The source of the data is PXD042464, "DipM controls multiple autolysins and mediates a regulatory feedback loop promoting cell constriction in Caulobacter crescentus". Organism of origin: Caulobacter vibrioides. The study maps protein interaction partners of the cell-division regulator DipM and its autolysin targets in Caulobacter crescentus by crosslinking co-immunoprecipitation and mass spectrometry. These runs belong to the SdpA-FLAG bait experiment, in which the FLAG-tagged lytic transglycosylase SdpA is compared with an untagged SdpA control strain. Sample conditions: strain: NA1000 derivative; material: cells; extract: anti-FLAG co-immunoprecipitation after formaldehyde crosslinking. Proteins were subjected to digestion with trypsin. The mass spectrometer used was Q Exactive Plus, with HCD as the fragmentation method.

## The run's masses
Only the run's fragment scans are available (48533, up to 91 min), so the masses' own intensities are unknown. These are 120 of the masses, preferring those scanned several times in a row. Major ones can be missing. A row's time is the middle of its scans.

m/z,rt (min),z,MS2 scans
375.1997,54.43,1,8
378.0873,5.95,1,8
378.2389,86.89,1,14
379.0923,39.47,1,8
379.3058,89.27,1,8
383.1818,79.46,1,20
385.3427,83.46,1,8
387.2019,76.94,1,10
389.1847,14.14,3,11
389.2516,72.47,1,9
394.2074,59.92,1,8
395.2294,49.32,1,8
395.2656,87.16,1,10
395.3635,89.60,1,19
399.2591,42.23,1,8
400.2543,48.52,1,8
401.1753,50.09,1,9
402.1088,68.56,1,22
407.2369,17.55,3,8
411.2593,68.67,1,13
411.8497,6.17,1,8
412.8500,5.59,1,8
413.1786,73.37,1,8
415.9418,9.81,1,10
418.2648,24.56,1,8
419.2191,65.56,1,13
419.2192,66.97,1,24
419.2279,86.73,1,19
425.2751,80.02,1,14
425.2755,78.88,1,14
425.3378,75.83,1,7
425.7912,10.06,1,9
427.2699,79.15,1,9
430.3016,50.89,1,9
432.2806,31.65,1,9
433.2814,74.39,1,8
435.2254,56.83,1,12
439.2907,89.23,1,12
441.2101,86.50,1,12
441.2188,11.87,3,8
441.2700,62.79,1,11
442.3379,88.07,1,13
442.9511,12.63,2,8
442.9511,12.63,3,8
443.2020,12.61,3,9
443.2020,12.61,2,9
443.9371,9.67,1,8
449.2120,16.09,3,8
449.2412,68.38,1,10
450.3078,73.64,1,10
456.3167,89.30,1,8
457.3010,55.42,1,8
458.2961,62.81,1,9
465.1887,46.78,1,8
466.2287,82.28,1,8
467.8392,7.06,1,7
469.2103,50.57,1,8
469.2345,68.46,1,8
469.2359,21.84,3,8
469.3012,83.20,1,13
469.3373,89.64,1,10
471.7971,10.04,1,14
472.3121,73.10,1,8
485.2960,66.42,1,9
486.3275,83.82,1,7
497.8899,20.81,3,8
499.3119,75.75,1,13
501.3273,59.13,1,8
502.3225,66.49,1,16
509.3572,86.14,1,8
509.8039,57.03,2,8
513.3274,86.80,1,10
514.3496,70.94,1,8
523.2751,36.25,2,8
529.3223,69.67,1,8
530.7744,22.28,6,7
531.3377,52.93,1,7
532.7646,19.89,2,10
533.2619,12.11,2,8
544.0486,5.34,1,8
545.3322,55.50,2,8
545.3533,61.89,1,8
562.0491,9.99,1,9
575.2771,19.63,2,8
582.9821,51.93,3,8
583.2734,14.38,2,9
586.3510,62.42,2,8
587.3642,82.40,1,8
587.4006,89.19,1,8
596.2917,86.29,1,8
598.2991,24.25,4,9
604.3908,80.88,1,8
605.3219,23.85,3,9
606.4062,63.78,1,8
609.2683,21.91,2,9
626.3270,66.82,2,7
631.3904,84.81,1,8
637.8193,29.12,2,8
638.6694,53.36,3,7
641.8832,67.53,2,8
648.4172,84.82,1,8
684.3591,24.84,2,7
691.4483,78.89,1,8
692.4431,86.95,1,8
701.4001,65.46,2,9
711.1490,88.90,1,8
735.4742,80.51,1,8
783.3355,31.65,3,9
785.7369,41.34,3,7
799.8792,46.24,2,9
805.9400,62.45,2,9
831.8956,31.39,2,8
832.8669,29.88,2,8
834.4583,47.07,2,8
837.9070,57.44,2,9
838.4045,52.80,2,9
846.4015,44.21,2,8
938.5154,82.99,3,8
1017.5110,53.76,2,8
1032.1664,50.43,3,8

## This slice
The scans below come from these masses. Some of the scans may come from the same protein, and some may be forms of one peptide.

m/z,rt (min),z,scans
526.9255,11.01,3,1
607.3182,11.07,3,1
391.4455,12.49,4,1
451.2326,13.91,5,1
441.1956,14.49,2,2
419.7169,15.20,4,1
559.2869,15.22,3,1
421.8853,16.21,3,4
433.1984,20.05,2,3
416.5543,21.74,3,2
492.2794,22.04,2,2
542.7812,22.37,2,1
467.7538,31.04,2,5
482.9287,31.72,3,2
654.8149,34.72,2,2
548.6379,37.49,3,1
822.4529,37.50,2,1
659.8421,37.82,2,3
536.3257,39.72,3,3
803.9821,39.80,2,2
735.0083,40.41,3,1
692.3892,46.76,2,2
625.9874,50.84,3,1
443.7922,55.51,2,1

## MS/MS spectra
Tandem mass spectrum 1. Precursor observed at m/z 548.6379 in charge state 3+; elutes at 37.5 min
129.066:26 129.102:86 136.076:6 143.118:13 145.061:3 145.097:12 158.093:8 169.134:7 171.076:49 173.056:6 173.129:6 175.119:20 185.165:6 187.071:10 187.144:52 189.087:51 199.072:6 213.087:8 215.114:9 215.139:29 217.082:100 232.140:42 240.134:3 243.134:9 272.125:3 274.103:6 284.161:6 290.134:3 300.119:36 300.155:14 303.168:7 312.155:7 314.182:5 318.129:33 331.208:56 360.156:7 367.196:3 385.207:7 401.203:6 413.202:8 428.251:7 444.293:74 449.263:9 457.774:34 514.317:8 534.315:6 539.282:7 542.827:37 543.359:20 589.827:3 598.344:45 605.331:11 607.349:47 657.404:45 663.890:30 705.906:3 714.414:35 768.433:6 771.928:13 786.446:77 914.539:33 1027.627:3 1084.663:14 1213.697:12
Best candidate: TDTLEGLKENVIVGR
Conf.: confident, 99%
Protein: DNA-directed RNA polymerase subunit beta' (rpoC, Q9AAU1)
Ions assigned: {"158.093": "y1-NH3", "175.119": "y1", "187.071": "internal EG", "187.144": "internal TL-CO", "189.087": "a2", "199.072": "b2-H2O", "215.114": "y2-NH3", "215.139": "internal TL", "217.082": "b2", "232.140": "y2", "243.134": "internal LE", "290.134": "a3", "300.119": "b3-H2O", "300.155": "internal LEG", "314.182": "y3-NH3", "318.129": "b3", "331.208": "y3", "401.203": "internal TLEG", "413.202": "b4-H2O", "428.251": "internal EGLK", "444.293": "y4", "449.263": "y8-NH3++", "457.774": "y8++", "514.317": "y9++", "534.315": "y10-NH3++", "542.827": "y10++", "543.359": "y5", "598.344": "y11-H2O++", "607.349": "y11++", "657.404": "y6", "663.890": "y12++", "705.906": "y13-NH3++", "714.414": "y13++", "768.433": "y7-H2O", "771.928": "y14++", "786.446": "y7", "914.539": "y8", "1027.627": "y9", "1213.697": "y11"}

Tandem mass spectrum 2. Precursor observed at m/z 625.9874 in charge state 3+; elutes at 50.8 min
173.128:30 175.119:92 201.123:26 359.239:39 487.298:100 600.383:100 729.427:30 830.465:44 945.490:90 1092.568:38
Best candidate: LSETAGPGAFDTEIQALR
Conf.: confident, 99%
Protein: Acetyl-coenzyme A carboxylase carboxyl transferase subunit alpha (accA, B8H2N7)
Ions assigned: {"173.128": "a2", "175.119": "y1", "201.123": "b2", "359.239": "y3", "487.298": "y4", "600.383": "y5", "729.427": "y6", "830.465": "y7", "945.490": "y8", "1092.568": "y9"}

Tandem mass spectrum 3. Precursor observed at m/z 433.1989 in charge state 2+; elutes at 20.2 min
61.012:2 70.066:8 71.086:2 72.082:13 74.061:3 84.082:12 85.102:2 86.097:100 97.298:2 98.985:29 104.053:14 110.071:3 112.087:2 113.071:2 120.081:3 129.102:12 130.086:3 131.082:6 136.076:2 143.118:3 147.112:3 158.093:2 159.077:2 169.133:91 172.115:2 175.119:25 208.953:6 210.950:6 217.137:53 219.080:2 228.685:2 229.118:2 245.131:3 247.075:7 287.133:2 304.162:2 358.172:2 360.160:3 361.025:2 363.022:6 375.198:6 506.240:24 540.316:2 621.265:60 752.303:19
Best candidate: LMDMAER
Conf.: confident, 99%
Protein: Acetyl-coenzyme A carboxylase carboxyl transferase subunit alpha (accA, B8H2N7)
Ions assigned: {"86.097": "Imm-L/I", "104.053": "Imm-M", "112.087": "Imm-R-NH3", "158.093": "y1-NH3", "175.119": "y1", "217.137": "a2", "219.080": "internal MD-CO", "245.131": "b2", "247.075": "internal MD", "287.133": "y2-NH3", "304.162": "y2", "358.172": "y3-NH3", "360.160": "b3", "375.198": "y3", "506.240": "y4", "621.265": "y5", "752.303": "y6"}

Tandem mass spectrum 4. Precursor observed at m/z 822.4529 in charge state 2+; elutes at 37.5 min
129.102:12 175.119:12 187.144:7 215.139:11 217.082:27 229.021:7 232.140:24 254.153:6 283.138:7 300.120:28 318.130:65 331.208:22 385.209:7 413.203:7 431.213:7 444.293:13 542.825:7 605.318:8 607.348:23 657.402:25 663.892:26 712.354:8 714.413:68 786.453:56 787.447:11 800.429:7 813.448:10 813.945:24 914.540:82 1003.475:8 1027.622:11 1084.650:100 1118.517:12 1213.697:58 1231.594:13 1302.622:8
The same neutral mass as scan 1, at another charge and at about the same time. The peaks in common include scan 1's y7, y8, y9, y10++, y11, y11++, y12++ and y13++.
Best candidate: TDTLEGLKENVIVGR
Conf.: confident, 99%
Protein: DNA-directed RNA polymerase subunit beta' (rpoC, Q9AAU1)
Ions assigned: {"175.119": "y1", "187.144": "internal TL-CO", "215.139": "internal TL", "217.082": "b2", "232.140": "y2", "300.120": "b3-H2O", "318.130": "b3", "331.208": "y3", "385.209": "y7-NH3++", "413.203": "b4-H2O", "431.213": "b4", "444.293": "y4", "542.825": "y10++", "607.348": "y11++", "657.402": "y6", "663.892": "y12++", "712.354": "b7-H2O", "714.413": "y13++", "786.453": "y7", "813.448": "precursor-H2O++", "813.945": "precursor-NH3++", "914.540": "y8", "1027.622": "y9", "1084.650": "y10", "1213.697": "y11"}

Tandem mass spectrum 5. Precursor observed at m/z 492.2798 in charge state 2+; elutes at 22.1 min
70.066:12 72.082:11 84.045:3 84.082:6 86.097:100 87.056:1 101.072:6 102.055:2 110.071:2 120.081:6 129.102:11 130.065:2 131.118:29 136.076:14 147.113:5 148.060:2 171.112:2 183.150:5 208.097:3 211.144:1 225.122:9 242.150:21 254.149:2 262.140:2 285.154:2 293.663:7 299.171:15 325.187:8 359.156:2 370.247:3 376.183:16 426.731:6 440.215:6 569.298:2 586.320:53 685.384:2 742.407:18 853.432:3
Best candidate: LQGVPINDK
Conf.: confident, 99%
Protein: DNA-directed RNA polymerase subunit beta' (rpoC, Q9AAU1)
Ions assigned: {"70.066": "Imm-P", "72.082": "Imm-V", "84.045": "Imm-Q-NH3", "84.082": "Imm-K-NH3", "86.097": "Imm-L/I", "87.056": "Imm-N", "101.072": "Imm-Q", "129.102": "y1-H2O", "147.113": "y1", "183.150": "internal PI-CO", "211.144": "internal PI", "225.122": "b2-NH3", "242.150": "b2", "254.149": "internal GVP", "262.140": "y2", "285.154": "internal QGV", "293.663": "y5++", "299.171": "b3", "325.187": "internal PIN", "359.156": "y3-NH3", "376.183": "y3", "426.731": "y8-H2O++", "440.215": "internal PIND", "569.298": "y5-NH3", "586.320": "y5", "685.384": "y6", "742.407": "y7"}

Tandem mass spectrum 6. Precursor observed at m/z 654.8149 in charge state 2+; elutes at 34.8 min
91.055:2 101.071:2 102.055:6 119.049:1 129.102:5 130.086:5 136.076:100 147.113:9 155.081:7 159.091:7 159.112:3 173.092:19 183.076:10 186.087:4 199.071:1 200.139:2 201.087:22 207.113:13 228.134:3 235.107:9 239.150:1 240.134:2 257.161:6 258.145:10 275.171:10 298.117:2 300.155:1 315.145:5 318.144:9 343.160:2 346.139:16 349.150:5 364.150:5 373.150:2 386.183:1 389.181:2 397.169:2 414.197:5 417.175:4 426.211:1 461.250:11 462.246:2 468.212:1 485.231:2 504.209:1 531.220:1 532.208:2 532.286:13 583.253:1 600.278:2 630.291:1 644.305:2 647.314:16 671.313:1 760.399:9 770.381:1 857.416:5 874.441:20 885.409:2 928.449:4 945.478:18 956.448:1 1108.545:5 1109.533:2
Best candidate: EAYANLDAWQK
Conf.: confident, 99%
Protein: Acetyl-coenzyme A carboxylase carboxyl transferase subunit alpha (accA, B8H2N7)
Ions assigned: {"101.071": "Imm-Q", "102.055": "a1", "129.102": "y1-H2O", "130.086": "y1-NH3", "136.076": "Imm-Y", "147.113": "y1", "159.091": "Imm-W", "173.092": "a2", "183.076": "b2-H2O", "186.087": "internal AN", "200.139": "internal NL-CO", "201.087": "b2", "207.113": "internal AY-CO", "228.134": "internal NL", "235.107": "internal AY", "257.161": "y2-H2O", "258.145": "y2-NH3", "275.171": "y2", "300.155": "internal LDA", "315.145": "internal WQ", "343.160": "internal NLD", "346.139": "b3-H2O", "349.150": "internal YAN", "364.150": "b3", "373.150": "internal DAW", "386.183": "internal AWQ", "414.197": "internal ANLD", "417.175": "b4-H2O", "461.250": "y3", "531.220": "b5-H2O", "532.208": "b5-NH3", "532.286": "y4", "630.291": "y5-NH3", "644.305": "b6-H2O", "647.314": "y5", "760.399": "y6", "857.416": "y7-NH3", "874.441": "y7", "928.449": "y8-NH3", "945.478": "y8", "1108.545": "y9"}

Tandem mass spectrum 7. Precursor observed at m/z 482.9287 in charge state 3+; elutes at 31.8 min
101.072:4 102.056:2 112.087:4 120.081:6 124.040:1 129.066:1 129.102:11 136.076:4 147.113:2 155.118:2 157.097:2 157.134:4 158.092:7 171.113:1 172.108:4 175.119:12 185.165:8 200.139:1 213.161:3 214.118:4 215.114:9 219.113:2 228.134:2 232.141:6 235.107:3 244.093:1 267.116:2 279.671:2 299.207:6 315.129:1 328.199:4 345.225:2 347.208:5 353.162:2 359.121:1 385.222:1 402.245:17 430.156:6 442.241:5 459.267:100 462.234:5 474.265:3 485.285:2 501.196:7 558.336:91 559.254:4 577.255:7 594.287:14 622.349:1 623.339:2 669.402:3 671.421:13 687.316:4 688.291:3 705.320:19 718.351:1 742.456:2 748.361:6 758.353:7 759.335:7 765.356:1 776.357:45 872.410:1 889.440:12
Best candidate: KFADDQAIVGGLGR
Conf.: confident, 99%
Protein: Acetyl-coenzyme A carboxylase carboxyl transferase subunit alpha (accA, B8H2N7)
Ions assigned: {"101.072": "Imm-Q", "112.087": "Imm-R-NH3", "120.081": "Imm-F", "129.102": "internal VG-CO", "157.097": "internal VG", "158.092": "y1-NH3", "171.113": "internal GL", "175.119": "y1", "185.165": "internal IV-CO", "213.161": "internal IV", "214.118": "internal VGG", "215.114": "y2-NH3", "219.113": "internal FA", "228.134": "internal GGL", "232.141": "y2", "244.093": "internal DQ", "279.671": "y6++", "315.129": "internal DQA", "328.199": "y3-NH3", "345.225": "y3", "347.208": "b3", "353.162": "b6++", "359.121": "internal DDQ", "385.222": "y4-NH3", "402.245": "y4", "430.156": "internal ADDQ", "442.241": "y5-NH3", "459.267": "y5", "462.234": "b4", "558.336": "y6", "559.254": "b5-H2O", "671.421": "y7", "688.291": "b6-NH3", "705.320": "b6", "742.456": "y8", "748.361": "a7", "758.353": "b7-H2O", "759.335": "b7-NH3", "776.357": "b7", "872.410": "b8-NH3", "889.440": "b8"}

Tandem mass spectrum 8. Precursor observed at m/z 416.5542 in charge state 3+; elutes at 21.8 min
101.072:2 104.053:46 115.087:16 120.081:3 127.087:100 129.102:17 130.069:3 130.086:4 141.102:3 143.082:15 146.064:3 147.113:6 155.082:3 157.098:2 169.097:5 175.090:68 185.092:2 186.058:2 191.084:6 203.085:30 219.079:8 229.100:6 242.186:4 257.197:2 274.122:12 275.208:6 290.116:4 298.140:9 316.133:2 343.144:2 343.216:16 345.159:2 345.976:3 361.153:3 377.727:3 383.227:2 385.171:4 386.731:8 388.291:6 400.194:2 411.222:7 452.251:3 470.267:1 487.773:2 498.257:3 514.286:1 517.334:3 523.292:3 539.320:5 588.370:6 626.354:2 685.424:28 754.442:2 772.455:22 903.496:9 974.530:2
Best candidate: AMAAMSPAELKK
Conf.: confident, 99%
Protein: Acetyl-coenzyme A carboxylase carboxyl transferase subunit alpha (accA, B8H2N7)
Ions assigned: {"104.053": "Imm-M", "115.087": "internal AA-CO", "129.102": "y1-H2O", "130.086": "y1-NH3", "141.102": "internal PA-CO", "143.082": "internal AA", "147.113": "y1", "157.098": "internal SP-CO", "169.097": "internal PA", "175.090": "a2", "185.092": "internal SP", "191.084": "internal MS-CO", "203.085": "b2", "219.079": "internal MS", "242.186": "internal LK", "257.197": "y2-H2O", "274.122": "b3", "275.208": "y2", "290.116": "internal AMS", "298.140": "internal PAE", "316.133": "internal MSP", "343.216": "y6++", "345.159": "b4", "361.153": "internal AAMS", "377.727": "y7-H2O++", "385.171": "internal SPAE", "386.731": "y7++", "388.291": "y3", "411.222": "internal PAEL", "452.251": "y8++", "487.773": "y9++", "514.286": "y10-H2O++", "517.334": "y4", "523.292": "y10++", "539.320": "internal PAELK", "588.370": "y5", "685.424": "y6", "754.442": "y7-H2O", "772.455": "y7", "903.496": "y8", "974.530": "y9"}

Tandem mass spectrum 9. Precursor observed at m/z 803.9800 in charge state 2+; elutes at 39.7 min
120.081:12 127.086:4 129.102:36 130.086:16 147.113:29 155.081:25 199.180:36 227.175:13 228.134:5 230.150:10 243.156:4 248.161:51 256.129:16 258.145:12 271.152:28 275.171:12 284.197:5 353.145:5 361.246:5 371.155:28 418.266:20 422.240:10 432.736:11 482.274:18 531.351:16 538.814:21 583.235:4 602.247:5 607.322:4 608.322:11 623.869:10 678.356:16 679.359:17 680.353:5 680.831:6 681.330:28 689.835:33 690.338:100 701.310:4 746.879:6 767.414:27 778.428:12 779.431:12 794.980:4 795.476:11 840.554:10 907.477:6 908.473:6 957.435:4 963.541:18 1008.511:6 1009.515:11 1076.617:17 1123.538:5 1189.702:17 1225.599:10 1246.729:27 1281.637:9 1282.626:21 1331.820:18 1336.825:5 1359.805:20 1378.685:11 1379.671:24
Best candidate: GGRPAVTQPVLLGITK
Conf.: fairly confident, 90%
Protein: DNA-directed RNA polymerase subunit beta' (rpoC, Q9AAU1)
Ions assigned: {"129.102": "y1-H2O", "130.086": "y1-NH3", "147.113": "y1", "230.150": "y2-H2O", "243.156": "a3", "248.161": "y2", "271.152": "b3", "284.197": "internal LLG", "361.246": "y3", "418.266": "y4", "432.736": "b9++", "482.274": "b10++", "531.351": "y5", "538.814": "b11++", "623.869": "b13++", "767.414": "b8", "794.980": "precursor-H2O++", "795.476": "precursor-NH3++", "840.554": "y8", "963.541": "b10", "1076.617": "b11", "1189.702": "b12", "1246.729": "b13", "1331.820": "a14", "1336.825": "y13", "1359.805": "b14"}

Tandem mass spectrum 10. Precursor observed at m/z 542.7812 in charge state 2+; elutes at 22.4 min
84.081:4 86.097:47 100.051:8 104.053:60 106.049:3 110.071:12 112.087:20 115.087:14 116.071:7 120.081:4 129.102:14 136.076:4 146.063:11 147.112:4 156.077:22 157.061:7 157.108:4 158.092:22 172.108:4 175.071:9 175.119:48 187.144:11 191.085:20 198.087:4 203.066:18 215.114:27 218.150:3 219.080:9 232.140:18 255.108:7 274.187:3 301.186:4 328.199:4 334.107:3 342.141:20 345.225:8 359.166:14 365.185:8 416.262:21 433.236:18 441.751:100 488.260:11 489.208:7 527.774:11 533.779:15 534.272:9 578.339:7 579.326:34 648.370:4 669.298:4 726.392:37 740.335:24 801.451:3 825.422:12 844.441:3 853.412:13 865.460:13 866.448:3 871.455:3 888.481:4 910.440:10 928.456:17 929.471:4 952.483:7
Best candidate: SDRFYAIGR
Conf.: confident, 99%
Protein: Acetyl-coenzyme A carboxylase carboxyl transferase subunit alpha (accA, B8H2N7)
Ions assigned: {"86.097": "Imm-L/I", "112.087": "Imm-R-NH3", "120.081": "Imm-F", "136.076": "Imm-Y", "157.108": "y1-H2O", "158.092": "y1-NH3", "175.071": "a2", "175.119": "y1", "203.066": "b2", "215.114": "y2-NH3", "232.140": "y2", "328.199": "y3-NH3", "342.141": "b3-NH3", "345.225": "y3", "359.166": "b3", "416.262": "y4", "433.236": "y7-NH3++", "441.751": "y7++", "489.208": "b4-NH3", "533.779": "precursor-H2O++", "534.272": "precursor-NH3++", "579.326": "y5", "669.298": "b5", "726.392": "y6", "740.335": "b6", "825.422": "a7", "853.412": "b7", "865.460": "y7-NH3", "910.440": "b8"}

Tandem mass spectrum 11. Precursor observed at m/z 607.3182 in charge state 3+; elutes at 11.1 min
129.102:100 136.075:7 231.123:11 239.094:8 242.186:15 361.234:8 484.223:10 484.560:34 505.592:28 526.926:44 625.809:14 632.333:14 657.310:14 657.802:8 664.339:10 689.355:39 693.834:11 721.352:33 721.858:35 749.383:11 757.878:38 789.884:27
Best candidate: LKHNFGM[Oxidation]ARPEGYRK
Conf.: fairly confident, 90%
Protein: Acetyl-coenzyme A carboxylase carboxyl transferase subunit alpha (accA, B8H2N7)
Ions assigned: {"129.102": "y1-H2O", "136.075": "Imm-Y", "242.186": "b2", "361.234": "b3-H2O", "526.926": "y13+++", "632.333": "y11-CH4SO++", "664.339": "y11++", "689.355": "y12-CH4SO++", "721.352": "y12++", "721.858": "y12++ isotope", "749.383": "y6", "757.878": "y13-CH4SO++", "789.884": "y13++"}

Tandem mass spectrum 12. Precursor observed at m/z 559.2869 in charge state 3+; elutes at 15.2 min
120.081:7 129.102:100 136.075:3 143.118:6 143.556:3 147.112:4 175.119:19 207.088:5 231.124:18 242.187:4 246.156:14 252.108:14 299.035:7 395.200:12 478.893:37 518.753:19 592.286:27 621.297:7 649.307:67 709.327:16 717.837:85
Compared with scan 11, the neutral mass is about 144.09 Da lighter. Recurring here: that scan's b2. Moved by the same mass, divided by the ion's charge: scan 11's y11++ to 592.286 (y10++ here), y12++ to 649.307 (y11++ here), y13++ to 717.837 (y12++ here), y13+++ to 478.893 (y12+++ here).
Best candidate: LKHNFGMARPEGYR
Conf.: confident, 99%
Protein: Acetyl-coenzyme A carboxylase carboxyl transferase subunit alpha (accA, B8H2N7)
Ions assigned: {"120.081": "Imm-F", "136.075": "Imm-Y", "175.119": "y1", "242.187": "b2", "252.108": "internal HN", "395.200": "y3", "478.893": "y12+++", "518.753": "y9++", "592.286": "y10++", "621.297": "y5", "649.307": "y11++", "709.327": "y12-NH3++", "717.837": "y12++"}

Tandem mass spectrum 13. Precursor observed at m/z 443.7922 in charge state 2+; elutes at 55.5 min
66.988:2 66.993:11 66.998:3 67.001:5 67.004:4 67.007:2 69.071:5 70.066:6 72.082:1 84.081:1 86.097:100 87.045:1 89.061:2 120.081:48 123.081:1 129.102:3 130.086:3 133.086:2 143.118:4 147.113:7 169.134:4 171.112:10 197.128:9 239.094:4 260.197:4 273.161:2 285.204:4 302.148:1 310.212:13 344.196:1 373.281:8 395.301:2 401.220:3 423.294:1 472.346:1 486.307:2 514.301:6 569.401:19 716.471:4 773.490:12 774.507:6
Best candidate: IGFPVLIK
Conf.: fairly confident, 95%
Protein: Biotin carboxylase (CCNA_01961, A0A0H3CAS3)
Ions assigned: {"70.066": "Imm-P", "72.082": "Imm-V", "84.081": "Imm-K-NH3", "86.097": "Imm-L/I", "120.081": "Imm-F", "129.102": "y1-H2O", "130.086": "y1-NH3", "143.118": "a2", "147.113": "y1", "169.134": "internal PV-CO", "171.112": "b2", "197.128": "internal PV", "260.197": "y2", "285.204": "y5++", "302.148": "internal GFP", "310.212": "internal PVL", "344.196": "internal FPV", "373.281": "y3", "401.220": "internal GFPV", "423.294": "internal PVLI", "472.346": "y4", "486.307": "a5", "514.301": "b5", "569.401": "y5", "716.471": "y6", "773.490": "y7"}

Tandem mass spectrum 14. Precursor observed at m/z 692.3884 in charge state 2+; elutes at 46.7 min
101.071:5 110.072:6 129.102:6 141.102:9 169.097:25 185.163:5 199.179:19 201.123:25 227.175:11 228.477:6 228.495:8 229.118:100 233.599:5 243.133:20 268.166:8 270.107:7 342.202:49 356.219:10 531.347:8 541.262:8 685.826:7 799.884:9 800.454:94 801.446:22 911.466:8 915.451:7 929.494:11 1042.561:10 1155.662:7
Best candidate: VEILEPGDTGLIK
Conf.: fairly confident, 90%
Protein: DNA-directed RNA polymerase subunit beta' (rpoC, Q9AAU1)
Ions assigned: {"129.102": "y1-H2O", "199.179": "internal IL-CO", "201.123": "a2", "227.175": "internal IL", "229.118": "b2", "243.133": "internal EI", "270.107": "internal PGD", "342.202": "b3", "356.219": "internal EIL", "531.347": "y5", "541.262": "internal PGDTGL", "800.454": "y8", "929.494": "y9", "1155.662": "y11"}

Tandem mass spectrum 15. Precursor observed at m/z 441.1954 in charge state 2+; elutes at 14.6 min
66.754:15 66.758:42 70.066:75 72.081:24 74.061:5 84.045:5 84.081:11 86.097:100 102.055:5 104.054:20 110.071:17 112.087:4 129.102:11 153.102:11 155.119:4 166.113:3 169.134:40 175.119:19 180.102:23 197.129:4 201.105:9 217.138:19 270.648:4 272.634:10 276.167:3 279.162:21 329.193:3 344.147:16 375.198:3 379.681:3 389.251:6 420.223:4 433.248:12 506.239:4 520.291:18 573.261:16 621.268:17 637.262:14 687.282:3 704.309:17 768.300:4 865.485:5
Compared with scan 3, this peptide measures about 15.99 Da heavier. Recurring here: that scan's y1, y3, y4 and y5. Shifted by that mass: scan 3's y6 to 768.300.
Best candidate: LM[Oxidation]DMAER
Conf.: fairly confident, 85%
Lower-ranked matches: LMDM[Oxidation]AER - doubtful, 15%
Localization is not certain.
Protein: Acetyl-coenzyme A carboxylase carboxyl transferase subunit alpha (accA, B8H2N7)
Ions assigned (top candidate): {"84.045": "Imm-E-H2O", "86.097": "Imm-L/I", "102.055": "Imm-E", "104.054": "Imm-M", "112.087": "Imm-R-NH3", "175.119": "y1", "197.129": "b2-CH4SO", "375.198": "y3", "506.239": "y4", "621.268": "y5", "768.300": "y6"}

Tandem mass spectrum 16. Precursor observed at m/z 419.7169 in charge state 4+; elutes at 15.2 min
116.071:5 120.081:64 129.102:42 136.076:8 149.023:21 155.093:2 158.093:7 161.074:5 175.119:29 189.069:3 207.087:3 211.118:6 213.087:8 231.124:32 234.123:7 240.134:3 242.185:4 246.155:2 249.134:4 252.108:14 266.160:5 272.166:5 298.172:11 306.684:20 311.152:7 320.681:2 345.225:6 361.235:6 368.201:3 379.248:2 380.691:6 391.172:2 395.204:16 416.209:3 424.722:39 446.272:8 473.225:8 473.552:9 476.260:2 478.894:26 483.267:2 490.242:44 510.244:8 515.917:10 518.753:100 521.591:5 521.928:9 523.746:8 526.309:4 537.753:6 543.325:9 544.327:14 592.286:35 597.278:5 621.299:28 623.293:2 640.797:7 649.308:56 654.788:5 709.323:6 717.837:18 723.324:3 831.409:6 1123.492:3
Same neutral mass as scan 12, at another charge and at about the same time. The peaks in common include that scan's y1, y3, y5, y9++, y10++, y11++, y12++ and y12+++.
Best candidate: LKHNFGMARPEGYR
Conf.: confident, 99%
Protein: Acetyl-coenzyme A carboxylase carboxyl transferase subunit alpha (accA, B8H2N7)
Ions assigned: {"120.081": "Imm-F", "136.076": "Imm-Y", "158.093": "y1-NH3", "161.074": "internal GM-CO", "175.119": "y1", "189.069": "internal GM", "242.185": "b2", "252.108": "internal HN", "266.160": "internal KH", "311.152": "y5++", "320.681": "b5++", "361.235": "b3-H2O", "379.248": "b3", "380.691": "y6-NH3++", "395.204": "y3", "416.209": "y7-NH3++", "424.722": "y7++", "476.260": "b4-NH3", "478.894": "y12+++", "490.242": "y8++", "510.244": "y9-NH3++", "518.753": "y9++", "521.591": "y13+++", "521.928": "y13+++ isotope", "592.286": "y10++", "621.299": "y5", "640.797": "y11-NH3++", "649.308": "y11++", "709.323": "y12-NH3++", "717.837": "y12++", "831.409": "y7-NH3"}

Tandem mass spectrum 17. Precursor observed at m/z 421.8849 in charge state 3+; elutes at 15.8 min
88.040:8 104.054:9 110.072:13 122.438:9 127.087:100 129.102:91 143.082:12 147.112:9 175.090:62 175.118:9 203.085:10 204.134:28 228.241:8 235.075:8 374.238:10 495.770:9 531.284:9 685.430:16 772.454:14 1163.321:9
Compared with scan 8, the neutral mass is about 15.99 Da heavier. Shared peaks include scan 8's b2, y1, y6 and y7. Shifted by that mass, divided by the ion's charge: scan 8's y9++ to 495.770, y10++ to 531.284.
Best candidate: AMAAM[Oxidation]SPAELKK
Conf.: fairly confident, 90%
Protein: Acetyl-coenzyme A carboxylase carboxyl transferase subunit alpha (accA, B8H2N7)
Ions assigned: {"104.054": "Imm-M", "129.102": "y1-H2O", "147.112": "y1", "175.090": "a2", "203.085": "b2", "495.770": "y9++", "531.284": "y10++", "685.430": "y6", "772.454": "y7"}

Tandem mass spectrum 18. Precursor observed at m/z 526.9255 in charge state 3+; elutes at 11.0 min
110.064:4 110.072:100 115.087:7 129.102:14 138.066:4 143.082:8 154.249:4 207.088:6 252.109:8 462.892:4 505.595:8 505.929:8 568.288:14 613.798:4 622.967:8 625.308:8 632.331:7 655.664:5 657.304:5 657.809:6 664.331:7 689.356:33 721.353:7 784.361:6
Best candidate: HNFGM[Oxidation]ARPEGYRK
Conf.: tentative, 60%
Protein: Acetyl-coenzyme A carboxylase carboxyl transferase subunit alpha (accA, B8H2N7), if the peptide is right
Ions assigned: {"110.072": "Imm-H", "129.102": "y1-H2O", "252.109": "b2", "505.595": "precursor-CH4SO+++", "505.929": "precursor-CH4SO+++ isotope", "632.331": "y11-CH4SO++", "664.331": "y11++", "689.356": "y12-CH4SO++", "721.353": "y12++"}

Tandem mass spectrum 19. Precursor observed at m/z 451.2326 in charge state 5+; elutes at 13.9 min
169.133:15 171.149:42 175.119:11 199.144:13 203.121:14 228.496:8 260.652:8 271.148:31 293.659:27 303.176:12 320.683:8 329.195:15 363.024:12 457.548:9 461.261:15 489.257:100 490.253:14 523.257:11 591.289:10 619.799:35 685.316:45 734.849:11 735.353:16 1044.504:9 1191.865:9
Best candidate: FRGQPVVVMGHEKGHDTTTR
Conf.: fairly confident, 90%
Protein: Acetyl-coenzyme A carboxylase carboxyl transferase subunit alpha (accA, B8H2N7)
Ions assigned: {"171.149": "internal VV-CO", "175.119": "y1", "199.144": "internal VV", "293.659": "b5++", "461.261": "a4", "489.257": "b4", "523.257": "y14+++", "591.289": "y10++", "619.799": "y11++", "685.316": "y12++", "734.849": "y13++", "735.353": "y13++ isotope", "1044.504": "y9"}

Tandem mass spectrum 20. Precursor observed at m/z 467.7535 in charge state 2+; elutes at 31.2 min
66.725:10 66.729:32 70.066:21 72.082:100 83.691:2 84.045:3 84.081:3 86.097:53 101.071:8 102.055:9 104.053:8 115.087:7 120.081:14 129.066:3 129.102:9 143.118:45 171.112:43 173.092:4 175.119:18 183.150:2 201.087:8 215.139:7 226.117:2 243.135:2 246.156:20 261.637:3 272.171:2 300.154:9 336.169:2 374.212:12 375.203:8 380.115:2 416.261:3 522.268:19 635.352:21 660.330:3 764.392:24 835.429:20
Best candidate: VAELFEAR
Conf.: confident, 99%
Protein: DNA-directed RNA polymerase subunit beta' (rpoC, Q9AAU1)
Ions assigned: {"72.082": "Imm-V", "84.045": "Imm-E-H2O", "86.097": "Imm-L/I", "102.055": "Imm-E", "120.081": "Imm-F", "143.118": "a2", "171.112": "b2", "173.092": "internal AE-CO", "175.119": "y1", "201.087": "internal AE", "215.139": "internal EL-CO", "243.135": "internal EL", "246.156": "y2", "261.637": "y4++", "300.154": "b3", "375.203": "y3", "522.268": "y4", "635.352": "y5", "764.392": "y6", "835.429": "y7"}

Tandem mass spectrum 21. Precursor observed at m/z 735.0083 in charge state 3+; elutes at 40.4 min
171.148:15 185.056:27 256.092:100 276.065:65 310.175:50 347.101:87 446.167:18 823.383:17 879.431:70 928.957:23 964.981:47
Best candidate: DC[Carbamidomethyl]AVIAEMDGRVEFGKDYK
Conf.: tentative, 60%
Protein: DNA-directed RNA polymerase subunit beta' (rpoC, Q9AAU1), if the peptide is right
Ions assigned: {"276.065": "b2", "310.175": "y2", "347.101": "b3", "446.167": "b4", "879.431": "y15++", "928.957": "y16++"}

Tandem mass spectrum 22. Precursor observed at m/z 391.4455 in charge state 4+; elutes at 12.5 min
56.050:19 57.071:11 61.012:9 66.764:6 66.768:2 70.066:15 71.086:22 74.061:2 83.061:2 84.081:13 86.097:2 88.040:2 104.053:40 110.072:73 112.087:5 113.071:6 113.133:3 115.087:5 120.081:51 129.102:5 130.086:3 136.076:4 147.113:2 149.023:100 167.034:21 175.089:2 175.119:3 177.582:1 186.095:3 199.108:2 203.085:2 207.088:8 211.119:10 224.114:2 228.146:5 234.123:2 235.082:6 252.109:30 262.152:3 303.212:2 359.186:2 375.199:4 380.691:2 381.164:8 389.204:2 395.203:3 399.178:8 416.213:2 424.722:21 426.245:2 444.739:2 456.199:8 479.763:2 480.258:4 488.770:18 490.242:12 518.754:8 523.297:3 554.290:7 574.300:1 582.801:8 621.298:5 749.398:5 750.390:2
Best candidate: HNFGMARPEGYRK
Conf.: confident, 99%
Protein: Acetyl-coenzyme A carboxylase carboxyl transferase subunit alpha (accA, B8H2N7)
Ions assigned: {"70.066": "Imm-P", "74.061": "y1++", "84.081": "Imm-K-NH3", "104.053": "Imm-M", "110.072": "Imm-H", "112.087": "Imm-R-NH3", "120.081": "Imm-F", "129.102": "y1-H2O", "130.086": "y1-NH3", "136.076": "Imm-Y", "147.113": "y1", "175.089": "internal MA-CO", "203.085": "internal MA", "224.114": "a2", "228.146": "internal AR", "235.082": "b2-NH3", "252.109": "b2", "262.152": "y4++", "303.212": "y2", "359.186": "internal MAR", "375.199": "y6++", "381.164": "b3-H2O", "399.178": "b3", "444.739": "y7-NH3++", "456.199": "b4", "479.763": "y8-H2O++", "480.258": "y8-NH3++", "488.770": "y8++", "523.297": "y4", "554.290": "y9++", "582.801": "y10++", "749.398": "y6"}

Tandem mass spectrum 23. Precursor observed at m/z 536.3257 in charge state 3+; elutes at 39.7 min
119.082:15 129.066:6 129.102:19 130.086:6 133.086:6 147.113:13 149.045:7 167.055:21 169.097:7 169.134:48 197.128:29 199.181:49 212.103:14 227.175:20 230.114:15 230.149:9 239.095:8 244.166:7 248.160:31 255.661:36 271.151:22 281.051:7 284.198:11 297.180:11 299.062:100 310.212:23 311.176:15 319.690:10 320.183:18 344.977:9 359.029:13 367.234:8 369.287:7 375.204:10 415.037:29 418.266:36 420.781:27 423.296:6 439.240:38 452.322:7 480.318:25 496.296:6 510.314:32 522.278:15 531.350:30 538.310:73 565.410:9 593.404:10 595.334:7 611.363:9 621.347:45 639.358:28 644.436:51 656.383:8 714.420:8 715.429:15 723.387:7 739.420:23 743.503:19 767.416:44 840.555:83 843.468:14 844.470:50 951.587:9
Same neutral mass as scan 9, in a different charge state and at about the same time. Shared peaks include scan 9's b3, b8, y1, y2, y4, y5 and y8.
Best candidate: GGRPAVTQPVLLGITK
Conf.: confident, 99%
Protein: DNA-directed RNA polymerase subunit beta' (rpoC, Q9AAU1)
Ions assigned: {"129.102": "y1-H2O", "130.086": "y1-NH3", "147.113": "y1", "169.097": "internal PA", "169.134": "internal PV-CO", "197.128": "internal PV", "199.181": "internal LL-CO", "212.103": "internal TQ-H2O", "227.175": "internal LL", "230.114": "internal TQ", "230.149": "y2-H2O", "248.160": "y2", "271.151": "b3", "284.198": "internal LLG", "310.212": "internal PVL", "311.176": "b7-H2O++", "320.183": "b7++", "375.204": "b8-H2O++", "418.266": "y4", "420.781": "y8++", "423.296": "internal PVLL", "439.240": "b5", "480.318": "internal PVLLG", "510.314": "a6", "531.350": "y5", "538.310": "b6", "593.404": "internal PVLLGI", "611.363": "a7", "621.347": "b7-H2O", "639.358": "b7", "644.436": "y6", "739.420": "a8", "743.503": "y7", "767.416": "b8", "840.555": "y8", "951.587": "y9-NH3"}

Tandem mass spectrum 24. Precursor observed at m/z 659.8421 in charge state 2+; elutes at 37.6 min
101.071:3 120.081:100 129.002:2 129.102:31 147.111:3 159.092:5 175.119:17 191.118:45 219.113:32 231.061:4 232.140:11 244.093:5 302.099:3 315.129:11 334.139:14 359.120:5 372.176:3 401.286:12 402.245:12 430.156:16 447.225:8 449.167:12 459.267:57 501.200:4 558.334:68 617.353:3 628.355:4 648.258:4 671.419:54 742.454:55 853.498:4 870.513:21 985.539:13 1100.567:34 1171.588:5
Against scan 7, the neutral mass is about 128.09 Da lighter. Shared peaks include scan 7's y1, y2, y4, y5, y6, y7 and y8. Moved by the same mass: that scan's b3 to 219.113 (b2 here), b4 to 334.139 (b3 here), b7 to 648.258 (b6 here).
Best candidate: FADDQAIVGGLGR
Conf.: confident, 99%
Protein: Acetyl-coenzyme A carboxylase carboxyl transferase subunit alpha (accA, B8H2N7)
Ions assigned: {"101.071": "Imm-Q", "120.081": "Imm-F", "175.119": "y1", "191.118": "a2", "219.113": "b2", "231.061": "internal DD", "232.140": "y2", "244.093": "internal DQ", "302.099": "internal ADD", "315.129": "internal DQA", "334.139": "b3", "359.120": "internal DDQ", "402.245": "y4", "430.156": "internal ADDQ", "449.167": "b4", "459.267": "y5", "558.334": "y6", "648.258": "b6", "671.419": "y7", "742.454": "y8", "870.513": "y9", "985.539": "y10", "1100.567": "y11"}

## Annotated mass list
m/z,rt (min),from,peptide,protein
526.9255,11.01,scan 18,HNFGM[Oxidation]ARPEGYRK (uncertain),"accA, if the peptide is right"
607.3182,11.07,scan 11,LKHNFGM[Oxidation]ARPEGYRK,accA
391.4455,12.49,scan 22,HNFGMARPEGYRK,accA
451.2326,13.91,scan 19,FRGQPVVVMGHEKGHDTTTR,accA
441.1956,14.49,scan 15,LM[Oxidation]DMAER (site uncertain),accA
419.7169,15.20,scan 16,LKHNFGMARPEGYR,accA
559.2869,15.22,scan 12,LKHNFGMARPEGYR,accA
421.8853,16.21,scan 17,AMAAM[Oxidation]SPAELKK,accA
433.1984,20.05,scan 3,LMDMAER,accA
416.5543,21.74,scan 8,AMAAMSPAELKK,accA
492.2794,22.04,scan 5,LQGVPINDK,rpoC
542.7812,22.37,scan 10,SDRFYAIGR,accA
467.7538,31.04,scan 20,VAELFEAR,rpoC
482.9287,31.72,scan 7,KFADDQAIVGGLGR,accA
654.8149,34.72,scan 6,EAYANLDAWQK,accA
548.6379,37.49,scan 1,TDTLEGLKENVIVGR,rpoC
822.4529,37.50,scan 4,TDTLEGLKENVIVGR,rpoC
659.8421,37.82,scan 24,FADDQAIVGGLGR,accA
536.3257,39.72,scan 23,GGRPAVTQPVLLGITK,rpoC
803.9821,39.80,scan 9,GGRPAVTQPVLLGITK,rpoC
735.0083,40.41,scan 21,DC[Carbamidomethyl]AVIAEMDGRVEFGKDYK (uncertain),"rpoC, if the peptide is right"
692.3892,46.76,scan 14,VEILEPGDTGLIK,rpoC
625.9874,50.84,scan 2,LSETAGPGAFDTEIQALR,accA
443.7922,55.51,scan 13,IGFPVLIK,Biotin carboxylase (A0A0H3CAS3)

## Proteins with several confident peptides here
- Scans 1, 4, 5, 9, 14, 20 and 23: 5 peptides of DNA-directed RNA polymerase subunit beta' (rpoC, Q9AAU1). These scans cover residues 1132-1139, 1239-1247, 1260-1272, 1292-1307 and 1337-1351 of its 1396 residues. Scan 21 may belong here too.
- Scans 2, 3, 6, 7, 8, 10, 11, 12, 15, 16, 17, 19, 22 and 24: 11 peptides of Acetyl-coenzyme A carboxylase carboxyl transferase subunit alpha (accA, B8H2N7). These scans cover residues 25-42, 51-61, 92-140, 144-150, 294-305 and 308-316 of its 320 residues. Scan 18 may belong here too.